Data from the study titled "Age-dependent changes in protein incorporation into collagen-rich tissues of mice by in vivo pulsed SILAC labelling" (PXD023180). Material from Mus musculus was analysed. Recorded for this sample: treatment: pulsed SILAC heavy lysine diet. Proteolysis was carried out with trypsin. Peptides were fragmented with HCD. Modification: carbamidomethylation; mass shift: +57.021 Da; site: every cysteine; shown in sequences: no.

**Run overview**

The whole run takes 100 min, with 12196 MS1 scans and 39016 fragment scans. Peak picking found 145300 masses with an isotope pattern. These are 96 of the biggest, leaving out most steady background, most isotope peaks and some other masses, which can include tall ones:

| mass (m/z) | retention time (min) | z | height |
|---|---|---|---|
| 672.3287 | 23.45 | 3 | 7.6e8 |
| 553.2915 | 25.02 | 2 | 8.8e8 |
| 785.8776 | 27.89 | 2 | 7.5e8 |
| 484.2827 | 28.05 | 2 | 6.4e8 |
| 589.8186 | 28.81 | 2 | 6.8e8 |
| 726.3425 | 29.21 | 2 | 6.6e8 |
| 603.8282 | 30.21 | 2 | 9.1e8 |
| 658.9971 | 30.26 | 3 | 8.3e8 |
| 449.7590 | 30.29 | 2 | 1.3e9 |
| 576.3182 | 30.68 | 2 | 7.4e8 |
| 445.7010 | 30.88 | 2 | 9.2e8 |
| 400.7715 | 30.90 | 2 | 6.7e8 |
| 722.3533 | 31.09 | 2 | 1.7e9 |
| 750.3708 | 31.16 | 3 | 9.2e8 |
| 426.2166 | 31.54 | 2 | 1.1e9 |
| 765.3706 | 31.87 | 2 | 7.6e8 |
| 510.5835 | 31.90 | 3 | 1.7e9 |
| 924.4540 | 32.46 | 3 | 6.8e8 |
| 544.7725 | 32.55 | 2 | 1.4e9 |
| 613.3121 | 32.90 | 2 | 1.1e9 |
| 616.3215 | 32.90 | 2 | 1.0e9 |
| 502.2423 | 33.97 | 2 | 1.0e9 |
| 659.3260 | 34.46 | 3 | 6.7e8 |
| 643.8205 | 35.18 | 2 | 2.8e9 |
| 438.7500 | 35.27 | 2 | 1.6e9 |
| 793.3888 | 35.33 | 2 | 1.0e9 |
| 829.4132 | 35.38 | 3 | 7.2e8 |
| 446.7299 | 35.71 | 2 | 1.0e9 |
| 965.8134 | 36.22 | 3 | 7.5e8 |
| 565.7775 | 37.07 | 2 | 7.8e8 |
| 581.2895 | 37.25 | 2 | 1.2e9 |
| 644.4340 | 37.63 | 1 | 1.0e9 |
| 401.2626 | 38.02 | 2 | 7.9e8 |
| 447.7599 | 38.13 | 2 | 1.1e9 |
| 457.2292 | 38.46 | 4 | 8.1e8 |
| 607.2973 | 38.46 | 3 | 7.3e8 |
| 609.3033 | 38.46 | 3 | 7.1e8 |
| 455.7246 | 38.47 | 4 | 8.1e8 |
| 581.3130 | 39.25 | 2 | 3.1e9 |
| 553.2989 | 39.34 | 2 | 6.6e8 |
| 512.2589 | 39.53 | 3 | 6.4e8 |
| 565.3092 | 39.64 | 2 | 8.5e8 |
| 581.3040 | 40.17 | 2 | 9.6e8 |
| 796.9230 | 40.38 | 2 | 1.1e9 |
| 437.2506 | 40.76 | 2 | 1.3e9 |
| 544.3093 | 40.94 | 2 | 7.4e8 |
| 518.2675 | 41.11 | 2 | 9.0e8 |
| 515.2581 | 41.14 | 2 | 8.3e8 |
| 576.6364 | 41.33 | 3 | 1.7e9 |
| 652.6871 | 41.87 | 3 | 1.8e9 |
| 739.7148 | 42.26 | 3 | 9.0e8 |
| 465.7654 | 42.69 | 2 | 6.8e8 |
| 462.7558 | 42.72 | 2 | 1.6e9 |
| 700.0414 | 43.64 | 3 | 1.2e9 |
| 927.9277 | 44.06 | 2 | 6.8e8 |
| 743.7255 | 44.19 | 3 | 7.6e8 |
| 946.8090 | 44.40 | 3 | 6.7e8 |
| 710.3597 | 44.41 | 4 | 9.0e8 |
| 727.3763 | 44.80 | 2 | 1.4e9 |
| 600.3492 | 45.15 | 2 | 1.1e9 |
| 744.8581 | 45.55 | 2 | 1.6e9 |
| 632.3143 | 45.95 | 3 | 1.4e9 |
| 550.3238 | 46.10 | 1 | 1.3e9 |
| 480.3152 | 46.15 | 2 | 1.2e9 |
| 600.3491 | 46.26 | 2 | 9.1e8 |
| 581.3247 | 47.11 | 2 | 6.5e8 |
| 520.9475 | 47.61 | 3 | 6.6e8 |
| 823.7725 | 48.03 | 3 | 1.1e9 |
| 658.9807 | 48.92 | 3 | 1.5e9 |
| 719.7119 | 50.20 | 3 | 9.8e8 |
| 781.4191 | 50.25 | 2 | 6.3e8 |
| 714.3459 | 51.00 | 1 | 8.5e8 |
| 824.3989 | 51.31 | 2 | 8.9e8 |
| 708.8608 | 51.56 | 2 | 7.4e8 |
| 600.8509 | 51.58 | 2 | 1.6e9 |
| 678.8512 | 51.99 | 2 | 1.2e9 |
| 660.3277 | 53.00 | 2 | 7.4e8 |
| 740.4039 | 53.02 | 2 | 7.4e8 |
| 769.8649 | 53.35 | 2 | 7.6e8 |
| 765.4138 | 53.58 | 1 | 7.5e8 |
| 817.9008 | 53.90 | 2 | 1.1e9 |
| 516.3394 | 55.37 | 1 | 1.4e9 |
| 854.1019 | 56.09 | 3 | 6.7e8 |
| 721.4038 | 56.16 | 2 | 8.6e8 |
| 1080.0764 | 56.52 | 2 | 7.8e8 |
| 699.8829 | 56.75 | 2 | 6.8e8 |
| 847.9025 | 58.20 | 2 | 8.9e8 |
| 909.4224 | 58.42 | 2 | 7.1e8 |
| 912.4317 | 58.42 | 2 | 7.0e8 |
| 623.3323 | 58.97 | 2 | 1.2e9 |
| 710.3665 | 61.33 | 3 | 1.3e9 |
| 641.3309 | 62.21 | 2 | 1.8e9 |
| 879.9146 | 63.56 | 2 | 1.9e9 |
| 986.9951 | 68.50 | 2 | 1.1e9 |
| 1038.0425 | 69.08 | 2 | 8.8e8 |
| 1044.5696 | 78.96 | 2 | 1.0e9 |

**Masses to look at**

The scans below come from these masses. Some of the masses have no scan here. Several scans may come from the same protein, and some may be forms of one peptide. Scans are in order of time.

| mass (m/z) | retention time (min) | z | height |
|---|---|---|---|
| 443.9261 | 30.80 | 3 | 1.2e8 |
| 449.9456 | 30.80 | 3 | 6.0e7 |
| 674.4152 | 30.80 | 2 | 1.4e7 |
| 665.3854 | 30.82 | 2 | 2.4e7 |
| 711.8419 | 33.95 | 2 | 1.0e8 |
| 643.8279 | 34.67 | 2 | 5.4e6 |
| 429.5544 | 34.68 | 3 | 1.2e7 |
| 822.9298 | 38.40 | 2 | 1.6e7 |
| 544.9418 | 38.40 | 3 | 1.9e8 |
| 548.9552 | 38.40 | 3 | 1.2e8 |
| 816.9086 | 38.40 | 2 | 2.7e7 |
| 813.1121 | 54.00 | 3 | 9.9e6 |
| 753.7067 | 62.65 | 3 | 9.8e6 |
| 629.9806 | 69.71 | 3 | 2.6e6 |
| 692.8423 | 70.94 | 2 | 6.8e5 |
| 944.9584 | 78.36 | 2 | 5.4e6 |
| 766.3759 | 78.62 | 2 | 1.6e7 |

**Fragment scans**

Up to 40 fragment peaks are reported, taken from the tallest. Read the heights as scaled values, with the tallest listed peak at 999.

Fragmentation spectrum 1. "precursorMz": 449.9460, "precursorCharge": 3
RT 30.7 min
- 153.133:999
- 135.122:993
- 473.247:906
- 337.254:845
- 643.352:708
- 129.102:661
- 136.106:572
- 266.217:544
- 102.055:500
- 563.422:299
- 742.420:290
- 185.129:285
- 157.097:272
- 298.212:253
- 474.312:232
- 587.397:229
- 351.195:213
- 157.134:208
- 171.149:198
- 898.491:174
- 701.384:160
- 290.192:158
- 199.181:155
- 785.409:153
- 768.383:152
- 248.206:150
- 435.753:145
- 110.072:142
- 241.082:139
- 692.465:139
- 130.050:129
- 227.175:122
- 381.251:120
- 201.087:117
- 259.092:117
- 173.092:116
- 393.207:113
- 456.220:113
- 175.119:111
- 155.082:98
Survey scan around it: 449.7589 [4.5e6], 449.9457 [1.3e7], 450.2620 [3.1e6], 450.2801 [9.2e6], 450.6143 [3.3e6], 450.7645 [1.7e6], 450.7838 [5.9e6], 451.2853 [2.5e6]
Candidate sequences: {"K[Label:13C(6)]K[Label:13C(6)]EEEELIALK[Label:13C(6)]": "firm"}
Matched peaks: 102.06 [Imm-E], 135.12 [b2²⁺], 136.11 [y1-NH3], 153.13 [y1], 157.13 [int(IA-CO)], 185.13 [int(IA)], 199.18 [int(LI-CO)], 227.18 [int(LI)], 241.08 [int(EE-H2O)], 248.21 [y2-H2O], 259.09 [int(EE)], 266.22 [y2], 298.21 [int(LIA)], 337.25 [y3], 381.25 [b3-NH3], 393.21 [b6²⁺], 563.42 [y5], 692.47 [y6], 768.38 [b6-NH3], 785.41 [b6], 898.49 [b7]

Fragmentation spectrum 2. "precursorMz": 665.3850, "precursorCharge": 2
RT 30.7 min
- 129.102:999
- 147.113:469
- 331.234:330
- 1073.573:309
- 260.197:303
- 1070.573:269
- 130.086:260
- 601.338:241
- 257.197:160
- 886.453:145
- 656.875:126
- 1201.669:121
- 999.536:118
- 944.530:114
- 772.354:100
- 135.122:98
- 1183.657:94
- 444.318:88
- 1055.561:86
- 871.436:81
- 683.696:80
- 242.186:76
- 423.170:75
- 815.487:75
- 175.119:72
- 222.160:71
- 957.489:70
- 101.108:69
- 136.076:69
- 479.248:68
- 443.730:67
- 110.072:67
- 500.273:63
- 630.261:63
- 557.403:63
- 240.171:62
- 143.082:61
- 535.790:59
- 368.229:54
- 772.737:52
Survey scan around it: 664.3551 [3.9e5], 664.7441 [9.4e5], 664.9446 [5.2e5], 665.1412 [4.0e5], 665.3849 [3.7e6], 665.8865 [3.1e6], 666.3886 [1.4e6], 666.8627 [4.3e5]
Candidate sequences: {"KKEEEELIALK": "firm"}
Matched peaks: 101.11 [a1], 129.10 [y1-H2O], 130.09 [y1-NH3], 147.11 [y1], 240.17 [b2-NH3], 242.19 [y2-H2O], 257.20 [b2], 260.20 [y2], 331.23 [y3], 368.23 [b3-H2O], 443.73 [b7²⁺], 444.32 [y4], 500.27 [b8²⁺], 535.79 [b9²⁺], 557.40 [y5], 601.34 [y10²⁺], 656.88 [precursor-NH3²⁺], 815.49 [y7], 886.45 [b7], 944.53 [y8], 999.54 [b8], 1055.56 [y9-H2O], 1070.57 [b9], 1073.57 [y9], 1183.66 [b10], 1201.67 [y10]

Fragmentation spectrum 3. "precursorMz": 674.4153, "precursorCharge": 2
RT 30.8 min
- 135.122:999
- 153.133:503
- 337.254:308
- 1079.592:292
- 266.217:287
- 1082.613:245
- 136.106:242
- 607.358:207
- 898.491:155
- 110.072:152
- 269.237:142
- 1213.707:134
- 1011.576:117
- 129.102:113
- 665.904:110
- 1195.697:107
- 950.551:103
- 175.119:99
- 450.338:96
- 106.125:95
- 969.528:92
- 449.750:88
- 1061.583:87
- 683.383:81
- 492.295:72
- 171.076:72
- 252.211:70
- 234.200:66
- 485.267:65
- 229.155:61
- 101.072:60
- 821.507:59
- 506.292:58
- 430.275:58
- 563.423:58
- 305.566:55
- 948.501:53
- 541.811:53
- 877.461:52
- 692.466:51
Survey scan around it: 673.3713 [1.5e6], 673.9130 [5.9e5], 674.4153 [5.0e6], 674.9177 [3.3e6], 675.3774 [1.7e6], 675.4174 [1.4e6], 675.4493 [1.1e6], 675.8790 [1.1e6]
The same neutral mass as scan 1, in a different charge state and at about the same time. The peaks in common include that scan's b7, y1, y2, y3, y5 and y6.
Candidate sequences: {"K[Label:13C(6)]K[Label:13C(6)]EEEELIALK[Label:13C(6)]": "firm"}
Matched peaks: 135.12 [y1-H2O], 136.11 [y1-NH3], 153.13 [y1], 252.21 [b2-NH3], 266.22 [y2], 269.24 [b2], 337.25 [y3], 449.75 [b7²⁺], 450.34 [y4], 506.29 [b8²⁺], 541.81 [b9²⁺], 563.42 [y5], 607.36 [y10²⁺], 665.90 [precursor-NH3²⁺], 692.47 [y6], 821.51 [y7], 898.49 [b7], 950.55 [y8], 1011.58 [b8], 1061.58 [y9-H2O], 1079.59 [y9], 1082.61 [b9], 1195.70 [b10], 1213.71 [y10]

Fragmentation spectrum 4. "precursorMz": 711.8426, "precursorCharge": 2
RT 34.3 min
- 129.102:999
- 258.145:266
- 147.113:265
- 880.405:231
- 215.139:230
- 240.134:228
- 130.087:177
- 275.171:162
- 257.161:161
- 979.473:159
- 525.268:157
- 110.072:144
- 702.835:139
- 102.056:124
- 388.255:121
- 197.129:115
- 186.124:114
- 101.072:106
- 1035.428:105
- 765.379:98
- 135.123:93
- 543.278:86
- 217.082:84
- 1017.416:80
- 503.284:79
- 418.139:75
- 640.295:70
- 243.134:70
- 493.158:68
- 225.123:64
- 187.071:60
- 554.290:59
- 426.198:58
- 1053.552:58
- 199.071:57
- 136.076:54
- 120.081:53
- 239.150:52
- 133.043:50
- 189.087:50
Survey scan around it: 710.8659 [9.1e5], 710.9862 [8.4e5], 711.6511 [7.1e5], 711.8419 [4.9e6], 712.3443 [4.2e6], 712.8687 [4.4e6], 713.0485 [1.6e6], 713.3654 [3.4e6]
Candidate sequences: {"EGEKVDFDDIQK": "firm"}
Matched peaks: 101.07 [Imm-Q], 102.06 [a1], 120.08 [Imm-F], 129.10 [y1-H2O], 130.09 [y1-NH3], 147.11 [y1], 187.07 [b2], 257.16 [y2-H2O], 258.15 [y2-NH3], 275.17 [y2], 388.26 [y3], 426.20 [b4-H2O], 493.16 [int(DFDD)], 503.28 [y4], 525.27 [b5-H2O], 543.28 [b5], 554.29 [y9²⁺], 640.30 [b6-H2O], 702.84 [precursor-H2O²⁺], 765.38 [y6], 880.41 [y7], 979.47 [y8], 1017.42 [b9-H2O], 1035.43 [b9]

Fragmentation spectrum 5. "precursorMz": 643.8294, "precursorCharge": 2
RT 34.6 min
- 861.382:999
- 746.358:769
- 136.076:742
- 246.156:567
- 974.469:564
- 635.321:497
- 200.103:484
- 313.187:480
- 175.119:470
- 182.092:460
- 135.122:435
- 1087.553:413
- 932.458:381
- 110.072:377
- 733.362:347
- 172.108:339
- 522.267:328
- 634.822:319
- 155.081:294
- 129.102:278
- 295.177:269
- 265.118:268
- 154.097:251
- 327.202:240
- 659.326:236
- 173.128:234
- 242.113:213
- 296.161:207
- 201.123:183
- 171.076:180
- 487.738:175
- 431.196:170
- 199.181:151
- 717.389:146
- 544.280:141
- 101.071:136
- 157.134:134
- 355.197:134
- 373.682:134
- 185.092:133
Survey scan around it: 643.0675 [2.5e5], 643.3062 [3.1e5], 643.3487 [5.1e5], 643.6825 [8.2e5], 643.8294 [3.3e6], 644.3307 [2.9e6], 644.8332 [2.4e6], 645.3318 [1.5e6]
Candidate sequences: {"QALIDSHFEAR": "firm"}
Matched peaks: 101.07 [a1], 110.07 [Imm-H], 172.11 [a2], 175.12 [y1], 182.09 [b2-H2O], 200.10 [b2], 246.16 [y2], 295.18 [b3-H2O], 296.16 [b3-NH3], 313.19 [b3], 373.68 [y6²⁺], 431.20 [y7²⁺], 487.74 [y8²⁺], 522.27 [y4], 544.28 [y9²⁺], 634.82 [precursor-H2O²⁺], 635.32 [precursor-NH3²⁺], 659.33 [y5], 746.36 [y6], 861.38 [y7], 974.47 [y8], 1087.55 [y9]

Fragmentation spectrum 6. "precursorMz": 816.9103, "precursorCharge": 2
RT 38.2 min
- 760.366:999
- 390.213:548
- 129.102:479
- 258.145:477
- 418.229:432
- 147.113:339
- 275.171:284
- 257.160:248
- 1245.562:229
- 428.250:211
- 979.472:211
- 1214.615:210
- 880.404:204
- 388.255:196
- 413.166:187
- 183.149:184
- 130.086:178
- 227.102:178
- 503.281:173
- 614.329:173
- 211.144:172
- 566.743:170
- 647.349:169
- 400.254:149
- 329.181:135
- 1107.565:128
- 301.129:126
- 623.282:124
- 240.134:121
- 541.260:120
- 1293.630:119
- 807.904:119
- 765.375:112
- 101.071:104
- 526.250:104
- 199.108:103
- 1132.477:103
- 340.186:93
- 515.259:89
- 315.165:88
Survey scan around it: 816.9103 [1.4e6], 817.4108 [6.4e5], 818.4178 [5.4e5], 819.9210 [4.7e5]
Relative to scan 4, the neutral mass is about 210.14 Da heavier. Shared peaks include scan 4's y1, y2, y3, y4, y6, y7 and y8. Moved by the same mass: scan 4's b9 to 1245.56 (b11 here).
Candidate sequences: {"IPEGEKVDFDDIQK": "firm"}
Matched peaks: 101.07 [Imm-Q], 129.10 [y1-H2O], 130.09 [y1-NH3], 147.11 [y1], 183.15 [a2], 199.11 [int(PE-CO)], 211.14 [b2], 227.10 [int(PE)], 257.16 [y2-H2O], 258.15 [y2-NH3], 275.17 [y2], 315.17 [int(GEK)], 340.19 [b3], 388.26 [y3], 413.17 [int(PEGE)], 503.28 [y4], 526.25 [b5], 541.26 [int(PEGEK)], 623.28 [b11²⁺], 760.37 [y13²⁺], 765.38 [y6], 807.90 [precursor-H2O²⁺], 880.40 [y7], 979.47 [y8], 1107.57 [y9], 1245.56 [b11], 1293.63 [y11]

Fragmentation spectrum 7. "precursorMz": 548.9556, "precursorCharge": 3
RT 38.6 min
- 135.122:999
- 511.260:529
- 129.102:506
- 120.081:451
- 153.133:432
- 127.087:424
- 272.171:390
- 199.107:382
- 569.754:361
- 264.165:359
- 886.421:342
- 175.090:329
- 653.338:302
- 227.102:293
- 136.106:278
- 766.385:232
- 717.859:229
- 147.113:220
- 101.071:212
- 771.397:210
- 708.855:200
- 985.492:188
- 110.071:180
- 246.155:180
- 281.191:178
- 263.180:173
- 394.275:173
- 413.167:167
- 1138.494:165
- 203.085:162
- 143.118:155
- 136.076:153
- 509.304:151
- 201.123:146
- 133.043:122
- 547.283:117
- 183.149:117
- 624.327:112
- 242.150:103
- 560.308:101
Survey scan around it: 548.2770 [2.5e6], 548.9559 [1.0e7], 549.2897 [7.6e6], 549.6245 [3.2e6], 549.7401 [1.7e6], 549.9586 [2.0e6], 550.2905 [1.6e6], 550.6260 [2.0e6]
Candidate sequences: {"IPEGEK[Label:13C(6)]VDFDDIQK[Label:13C(6)]": "firm"}
Matched peaks: 101.07 [Imm-Q], 120.08 [Imm-F], 135.12 [y1-H2O], 136.11 [y1-NH3], 153.13 [y1], 183.15 [a2], 199.11 [int(PE-CO)], 227.10 [int(PE)], 242.15 [int(IQ)], 263.18 [y2-H2O], 264.17 [y2-NH3], 281.19 [y2], 394.28 [y3], 413.17 [int(PEGE)], 509.30 [y4], 511.26 [y13³⁺], 547.28 [int(PEGEK[Label:13C(6)])], 560.31 [y9²⁺], 624.33 [y5], 653.34 [y11²⁺], 708.86 [y12-H2O²⁺], 717.86 [y12²⁺], 766.39 [y13²⁺], 771.40 [y6], 886.42 [y7], 985.49 [y8]

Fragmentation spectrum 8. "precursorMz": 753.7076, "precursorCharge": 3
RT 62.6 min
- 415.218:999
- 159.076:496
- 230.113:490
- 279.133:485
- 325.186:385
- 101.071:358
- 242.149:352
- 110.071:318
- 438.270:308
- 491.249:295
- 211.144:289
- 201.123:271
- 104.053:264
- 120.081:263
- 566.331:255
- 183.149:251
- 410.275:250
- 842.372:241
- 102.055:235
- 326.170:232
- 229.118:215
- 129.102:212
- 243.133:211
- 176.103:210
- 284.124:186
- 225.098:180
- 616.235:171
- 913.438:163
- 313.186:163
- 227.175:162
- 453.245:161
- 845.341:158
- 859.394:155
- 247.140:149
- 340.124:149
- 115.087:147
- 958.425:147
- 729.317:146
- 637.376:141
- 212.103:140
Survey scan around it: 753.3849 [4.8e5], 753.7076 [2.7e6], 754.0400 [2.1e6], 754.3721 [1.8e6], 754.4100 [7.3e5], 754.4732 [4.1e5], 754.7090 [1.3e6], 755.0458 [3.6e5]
Candidate sequences: {"QNKDLMELQALIDSHFEAR[Deamidated]": "tentative"}
Matched peaks: 101.07 [a1], 102.06 [Imm-E], 104.05 [Imm-M], 110.07 [Imm-H], 120.08 [Imm-F], 159.08 [y1-NH3], 176.10 [y1], 225.10 [b2-H2O], 230.11 [y2-NH3], 247.14 [y2], 313.19 [int(LQA)], 340.12 [int(DSH)], 729.32 [y6-H2O], 842.37 [b7-NH3], 845.34 [y7-NH3], 859.39 [b7], 958.43 [y8-NH3]

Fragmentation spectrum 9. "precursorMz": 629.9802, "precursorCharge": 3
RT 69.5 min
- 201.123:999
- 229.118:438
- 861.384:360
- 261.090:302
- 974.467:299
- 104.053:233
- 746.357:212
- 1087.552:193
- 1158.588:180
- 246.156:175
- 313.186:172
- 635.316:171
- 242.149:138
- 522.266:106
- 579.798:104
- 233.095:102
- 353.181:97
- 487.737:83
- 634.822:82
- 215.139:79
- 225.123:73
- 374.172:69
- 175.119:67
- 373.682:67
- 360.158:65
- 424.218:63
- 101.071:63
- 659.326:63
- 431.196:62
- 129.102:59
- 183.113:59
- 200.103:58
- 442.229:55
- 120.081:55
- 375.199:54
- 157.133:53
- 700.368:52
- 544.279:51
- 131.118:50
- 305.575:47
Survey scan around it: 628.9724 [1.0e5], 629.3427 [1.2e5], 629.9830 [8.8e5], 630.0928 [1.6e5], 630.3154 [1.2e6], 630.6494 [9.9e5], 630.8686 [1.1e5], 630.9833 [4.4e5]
Compared with scan 5, this peptide measures about 601.27 Da heavier. Shared peaks include that scan's y6, y6²⁺, y7, y7²⁺, y8, y8²⁺, y9 and y9²⁺.
Candidate sequences: {"DLMELQALIDSHFEAR": "firm"}
Matched peaks: 101.07 [Imm-Q], 104.05 [Imm-M], 120.08 [Imm-F], 175.12 [y1], 200.10 [int(QA)], 201.12 [a2], 229.12 [b2], 233.10 [int(ME-CO)], 242.15 [int(LQ)], 246.16 [y2], 261.09 [int(ME)], 313.19 [int(LQA)], 360.16 [b3], 373.68 [y6²⁺], 374.17 [int(LME)], 375.20 [y3], 431.20 [y7²⁺], 442.23 [int(ELQA)], 487.74 [y8²⁺], 522.27 [y4], 544.28 [y9²⁺], 579.80 [y10²⁺], 634.82 [y11-H2O²⁺], 635.32 [y11-NH3²⁺], 659.33 [y5], 700.37 [y12²⁺], 746.36 [y6], 861.38 [y7], 974.47 [y8], 1087.55 [y9], 1158.59 [y10]

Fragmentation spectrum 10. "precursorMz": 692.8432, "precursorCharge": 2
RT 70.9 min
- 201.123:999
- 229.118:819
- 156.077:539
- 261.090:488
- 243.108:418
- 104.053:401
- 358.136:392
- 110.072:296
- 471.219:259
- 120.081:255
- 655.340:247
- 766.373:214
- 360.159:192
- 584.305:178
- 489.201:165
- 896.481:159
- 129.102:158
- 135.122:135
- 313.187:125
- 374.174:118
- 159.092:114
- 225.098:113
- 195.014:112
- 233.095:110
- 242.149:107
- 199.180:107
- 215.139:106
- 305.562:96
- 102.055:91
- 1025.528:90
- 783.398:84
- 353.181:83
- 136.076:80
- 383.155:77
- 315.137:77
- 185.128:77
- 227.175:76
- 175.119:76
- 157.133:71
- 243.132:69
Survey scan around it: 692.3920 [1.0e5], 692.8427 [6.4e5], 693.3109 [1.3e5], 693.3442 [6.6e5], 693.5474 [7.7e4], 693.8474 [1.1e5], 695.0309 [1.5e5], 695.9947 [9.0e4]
Relative to scan 9, the neutral mass is about 503.25 Da lighter. Recurring here: scan 9's b2 and b3. Shifted by that mass: scan 9's y5 to 156.08 (y1 here), y6 to 243.11 (y2 here), y7 to 358.14 (y3 here), y8 to 471.22 (y4 here), y9 to 584.31 (y5 here).
Candidate sequences: {"DLMELQALIDSH": "firm"}
Matched peaks: 102.06 [Imm-E], 104.05 [Imm-M], 110.07 [Imm-H], 156.08 [y1], 157.13 [int(AL-CO)], 185.13 [int(AL)], 199.18 [int(LI-CO)], 201.12 [a2], 215.14 [int(EL-CO)], 225.10 [y2-H2O], 227.18 [int(LI)], 229.12 [b2], 233.10 [int(ME-CO)], 242.15 [int(LQ)], 243.11 [y2], 243.13 [int(EL)], 261.09 [int(ME)], 313.19 [int(LQA)], 358.14 [y3], 360.16 [b3], 374.17 [int(LME)], 471.22 [y4], 489.20 [b4], 584.31 [y5], 655.34 [y6], 766.37 [y7-NH3], 783.40 [y7], 896.48 [y8], 1025.53 [y9]

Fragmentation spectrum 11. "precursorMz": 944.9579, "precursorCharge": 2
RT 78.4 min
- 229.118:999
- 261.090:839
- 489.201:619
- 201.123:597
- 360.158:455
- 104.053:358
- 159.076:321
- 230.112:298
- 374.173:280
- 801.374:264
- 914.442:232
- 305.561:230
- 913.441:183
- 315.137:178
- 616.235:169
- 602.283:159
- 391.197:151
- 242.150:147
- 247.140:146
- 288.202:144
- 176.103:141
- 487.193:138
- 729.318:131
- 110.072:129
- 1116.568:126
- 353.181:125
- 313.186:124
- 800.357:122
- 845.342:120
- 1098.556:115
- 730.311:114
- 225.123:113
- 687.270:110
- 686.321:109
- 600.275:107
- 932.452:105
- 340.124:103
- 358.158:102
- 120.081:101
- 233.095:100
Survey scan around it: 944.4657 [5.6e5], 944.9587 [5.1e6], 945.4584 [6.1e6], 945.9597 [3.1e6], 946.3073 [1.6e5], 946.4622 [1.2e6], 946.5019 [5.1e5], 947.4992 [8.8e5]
Candidate sequences: {"DLMELQALIDSHFEAR[Deamidated]": "tentative"}
Matched peaks: 104.05 [Imm-M], 110.07 [Imm-H], 120.08 [Imm-F], 159.08 [y1-NH3], 176.10 [y1], 201.12 [a2], 229.12 [b2], 230.11 [y2-NH3], 233.10 [int(ME-CO)], 242.15 [int(LQ)], 247.14 [y2], 261.09 [int(ME)], 313.19 [int(LQA)], 340.12 [int(DSH)], 360.16 [b3], 374.17 [int(LME)], 487.19 [int(DSHF)], 489.20 [b4], 602.28 [b5], 730.31 [y6-NH3], 801.37 [b7], 845.34 [y7-NH3]

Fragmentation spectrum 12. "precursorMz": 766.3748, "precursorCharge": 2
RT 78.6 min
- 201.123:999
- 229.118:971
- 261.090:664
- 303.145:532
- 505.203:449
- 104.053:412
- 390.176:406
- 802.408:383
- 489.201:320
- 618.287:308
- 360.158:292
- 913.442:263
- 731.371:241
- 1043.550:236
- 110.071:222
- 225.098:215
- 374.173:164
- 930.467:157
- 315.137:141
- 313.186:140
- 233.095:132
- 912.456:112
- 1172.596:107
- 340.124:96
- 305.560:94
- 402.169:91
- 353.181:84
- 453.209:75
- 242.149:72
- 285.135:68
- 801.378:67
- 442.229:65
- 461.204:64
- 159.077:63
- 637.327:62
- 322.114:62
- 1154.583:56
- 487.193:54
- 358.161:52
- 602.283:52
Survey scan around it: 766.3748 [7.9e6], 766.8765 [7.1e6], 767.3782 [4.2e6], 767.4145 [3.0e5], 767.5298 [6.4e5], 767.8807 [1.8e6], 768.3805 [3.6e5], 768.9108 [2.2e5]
Against scan 10, the neutral mass is about 147.06 Da heavier. Recurring here: scan 10's b2, b3 and b4. Moved by the same mass: that scan's y1 to 303.15 (y2 here), y2 to 390.18 (y3 here), y3 to 505.20 (y4 here), y4 to 618.29 (y5 here), y5 to 731.37 (y6 here).
Candidate sequences: {"DLMELQALIDSHF": "firm"}
Matched peaks: 104.05 [Imm-M], 110.07 [Imm-H], 201.12 [a2], 225.10 [int(SH)], 229.12 [b2], 233.10 [int(ME-CO)], 242.15 [int(LQ)], 261.09 [int(ME)], 285.14 [y2-H2O], 303.15 [y2], 313.19 [int(LQA)], 322.11 [int(DSH-H2O)], 340.12 [int(DSH)], 360.16 [b3], 374.17 [int(LME)], 390.18 [y3], 442.23 [int(ELQA)], 453.21 [int(IDSH)], 461.20 [a4], 487.19 [y4-H2O], 489.20 [b4], 505.20 [y4], 602.28 [b5], 618.29 [y5], 731.37 [y6], 801.38 [b7], 802.41 [y7], 912.46 [y8-H2O], 913.44 [y8-NH3], 930.47 [y8], 1043.55 [y9], 1154.58 [y10-H2O], 1172.60 [y10]

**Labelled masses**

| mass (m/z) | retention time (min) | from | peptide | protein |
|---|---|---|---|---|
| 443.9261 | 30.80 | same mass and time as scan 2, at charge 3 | KKEEEELIALK | Tnnt3 (or a close relative) |
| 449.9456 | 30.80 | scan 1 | K[Label:13C(6)]K[Label:13C(6)]EEEELIALK[Label:13C(6)] | Tnnt3 (or a close relative) |
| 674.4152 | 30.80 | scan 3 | K[Label:13C(6)]K[Label:13C(6)]EEEELIALK[Label:13C(6)] | Tnnt3 (or a close relative) |
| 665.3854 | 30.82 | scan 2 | KKEEEELIALK | Tnnt3 (or a close relative) |
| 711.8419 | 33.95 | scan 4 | EGEKVDFDDIQK | Tnnt3 |
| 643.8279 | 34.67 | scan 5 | QALIDSHFEAR | Tnnt3 |
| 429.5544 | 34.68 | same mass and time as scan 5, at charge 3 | QALIDSHFEAR | Tnnt3 |
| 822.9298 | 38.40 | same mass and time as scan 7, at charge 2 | IPEGEK[Label:13C(6)]VDFDDIQK[Label:13C(6)] | Tnnt3 |
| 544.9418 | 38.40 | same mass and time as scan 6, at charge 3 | IPEGEKVDFDDIQK | Tnnt3 |
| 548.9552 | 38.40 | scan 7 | IPEGEK[Label:13C(6)]VDFDDIQK[Label:13C(6)] | Tnnt3 |
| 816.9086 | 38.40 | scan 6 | IPEGEKVDFDDIQK | Tnnt3 |
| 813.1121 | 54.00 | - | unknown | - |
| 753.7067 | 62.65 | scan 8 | QNKDLMELQALIDSHFEAR[Deamidated] (only a guess) | Tnnt3, if the peptide is right |
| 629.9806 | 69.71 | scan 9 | DLMELQALIDSHFEAR | Tnnt3 |
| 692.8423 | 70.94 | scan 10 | DLMELQALIDSH | Tnnt3 |
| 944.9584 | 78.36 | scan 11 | DLMELQALIDSHFEAR[Deamidated] (only a guess) | Tnnt3, if the peptide is right |
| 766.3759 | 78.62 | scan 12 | DLMELQALIDSHF | Tnnt3 |

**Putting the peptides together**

- Scans 1, 2, 3, 4, 5, 6, 7, 9, 10 and 12: 7 peptides of Troponin T, fast skeletal muscle (Tnnt3, Q9QZ47). These scans cover residues 62-75 and 81-107 of its 272 residues. 1 of the peptides could also come from a close relative. Scans 8 and 11 may belong here too.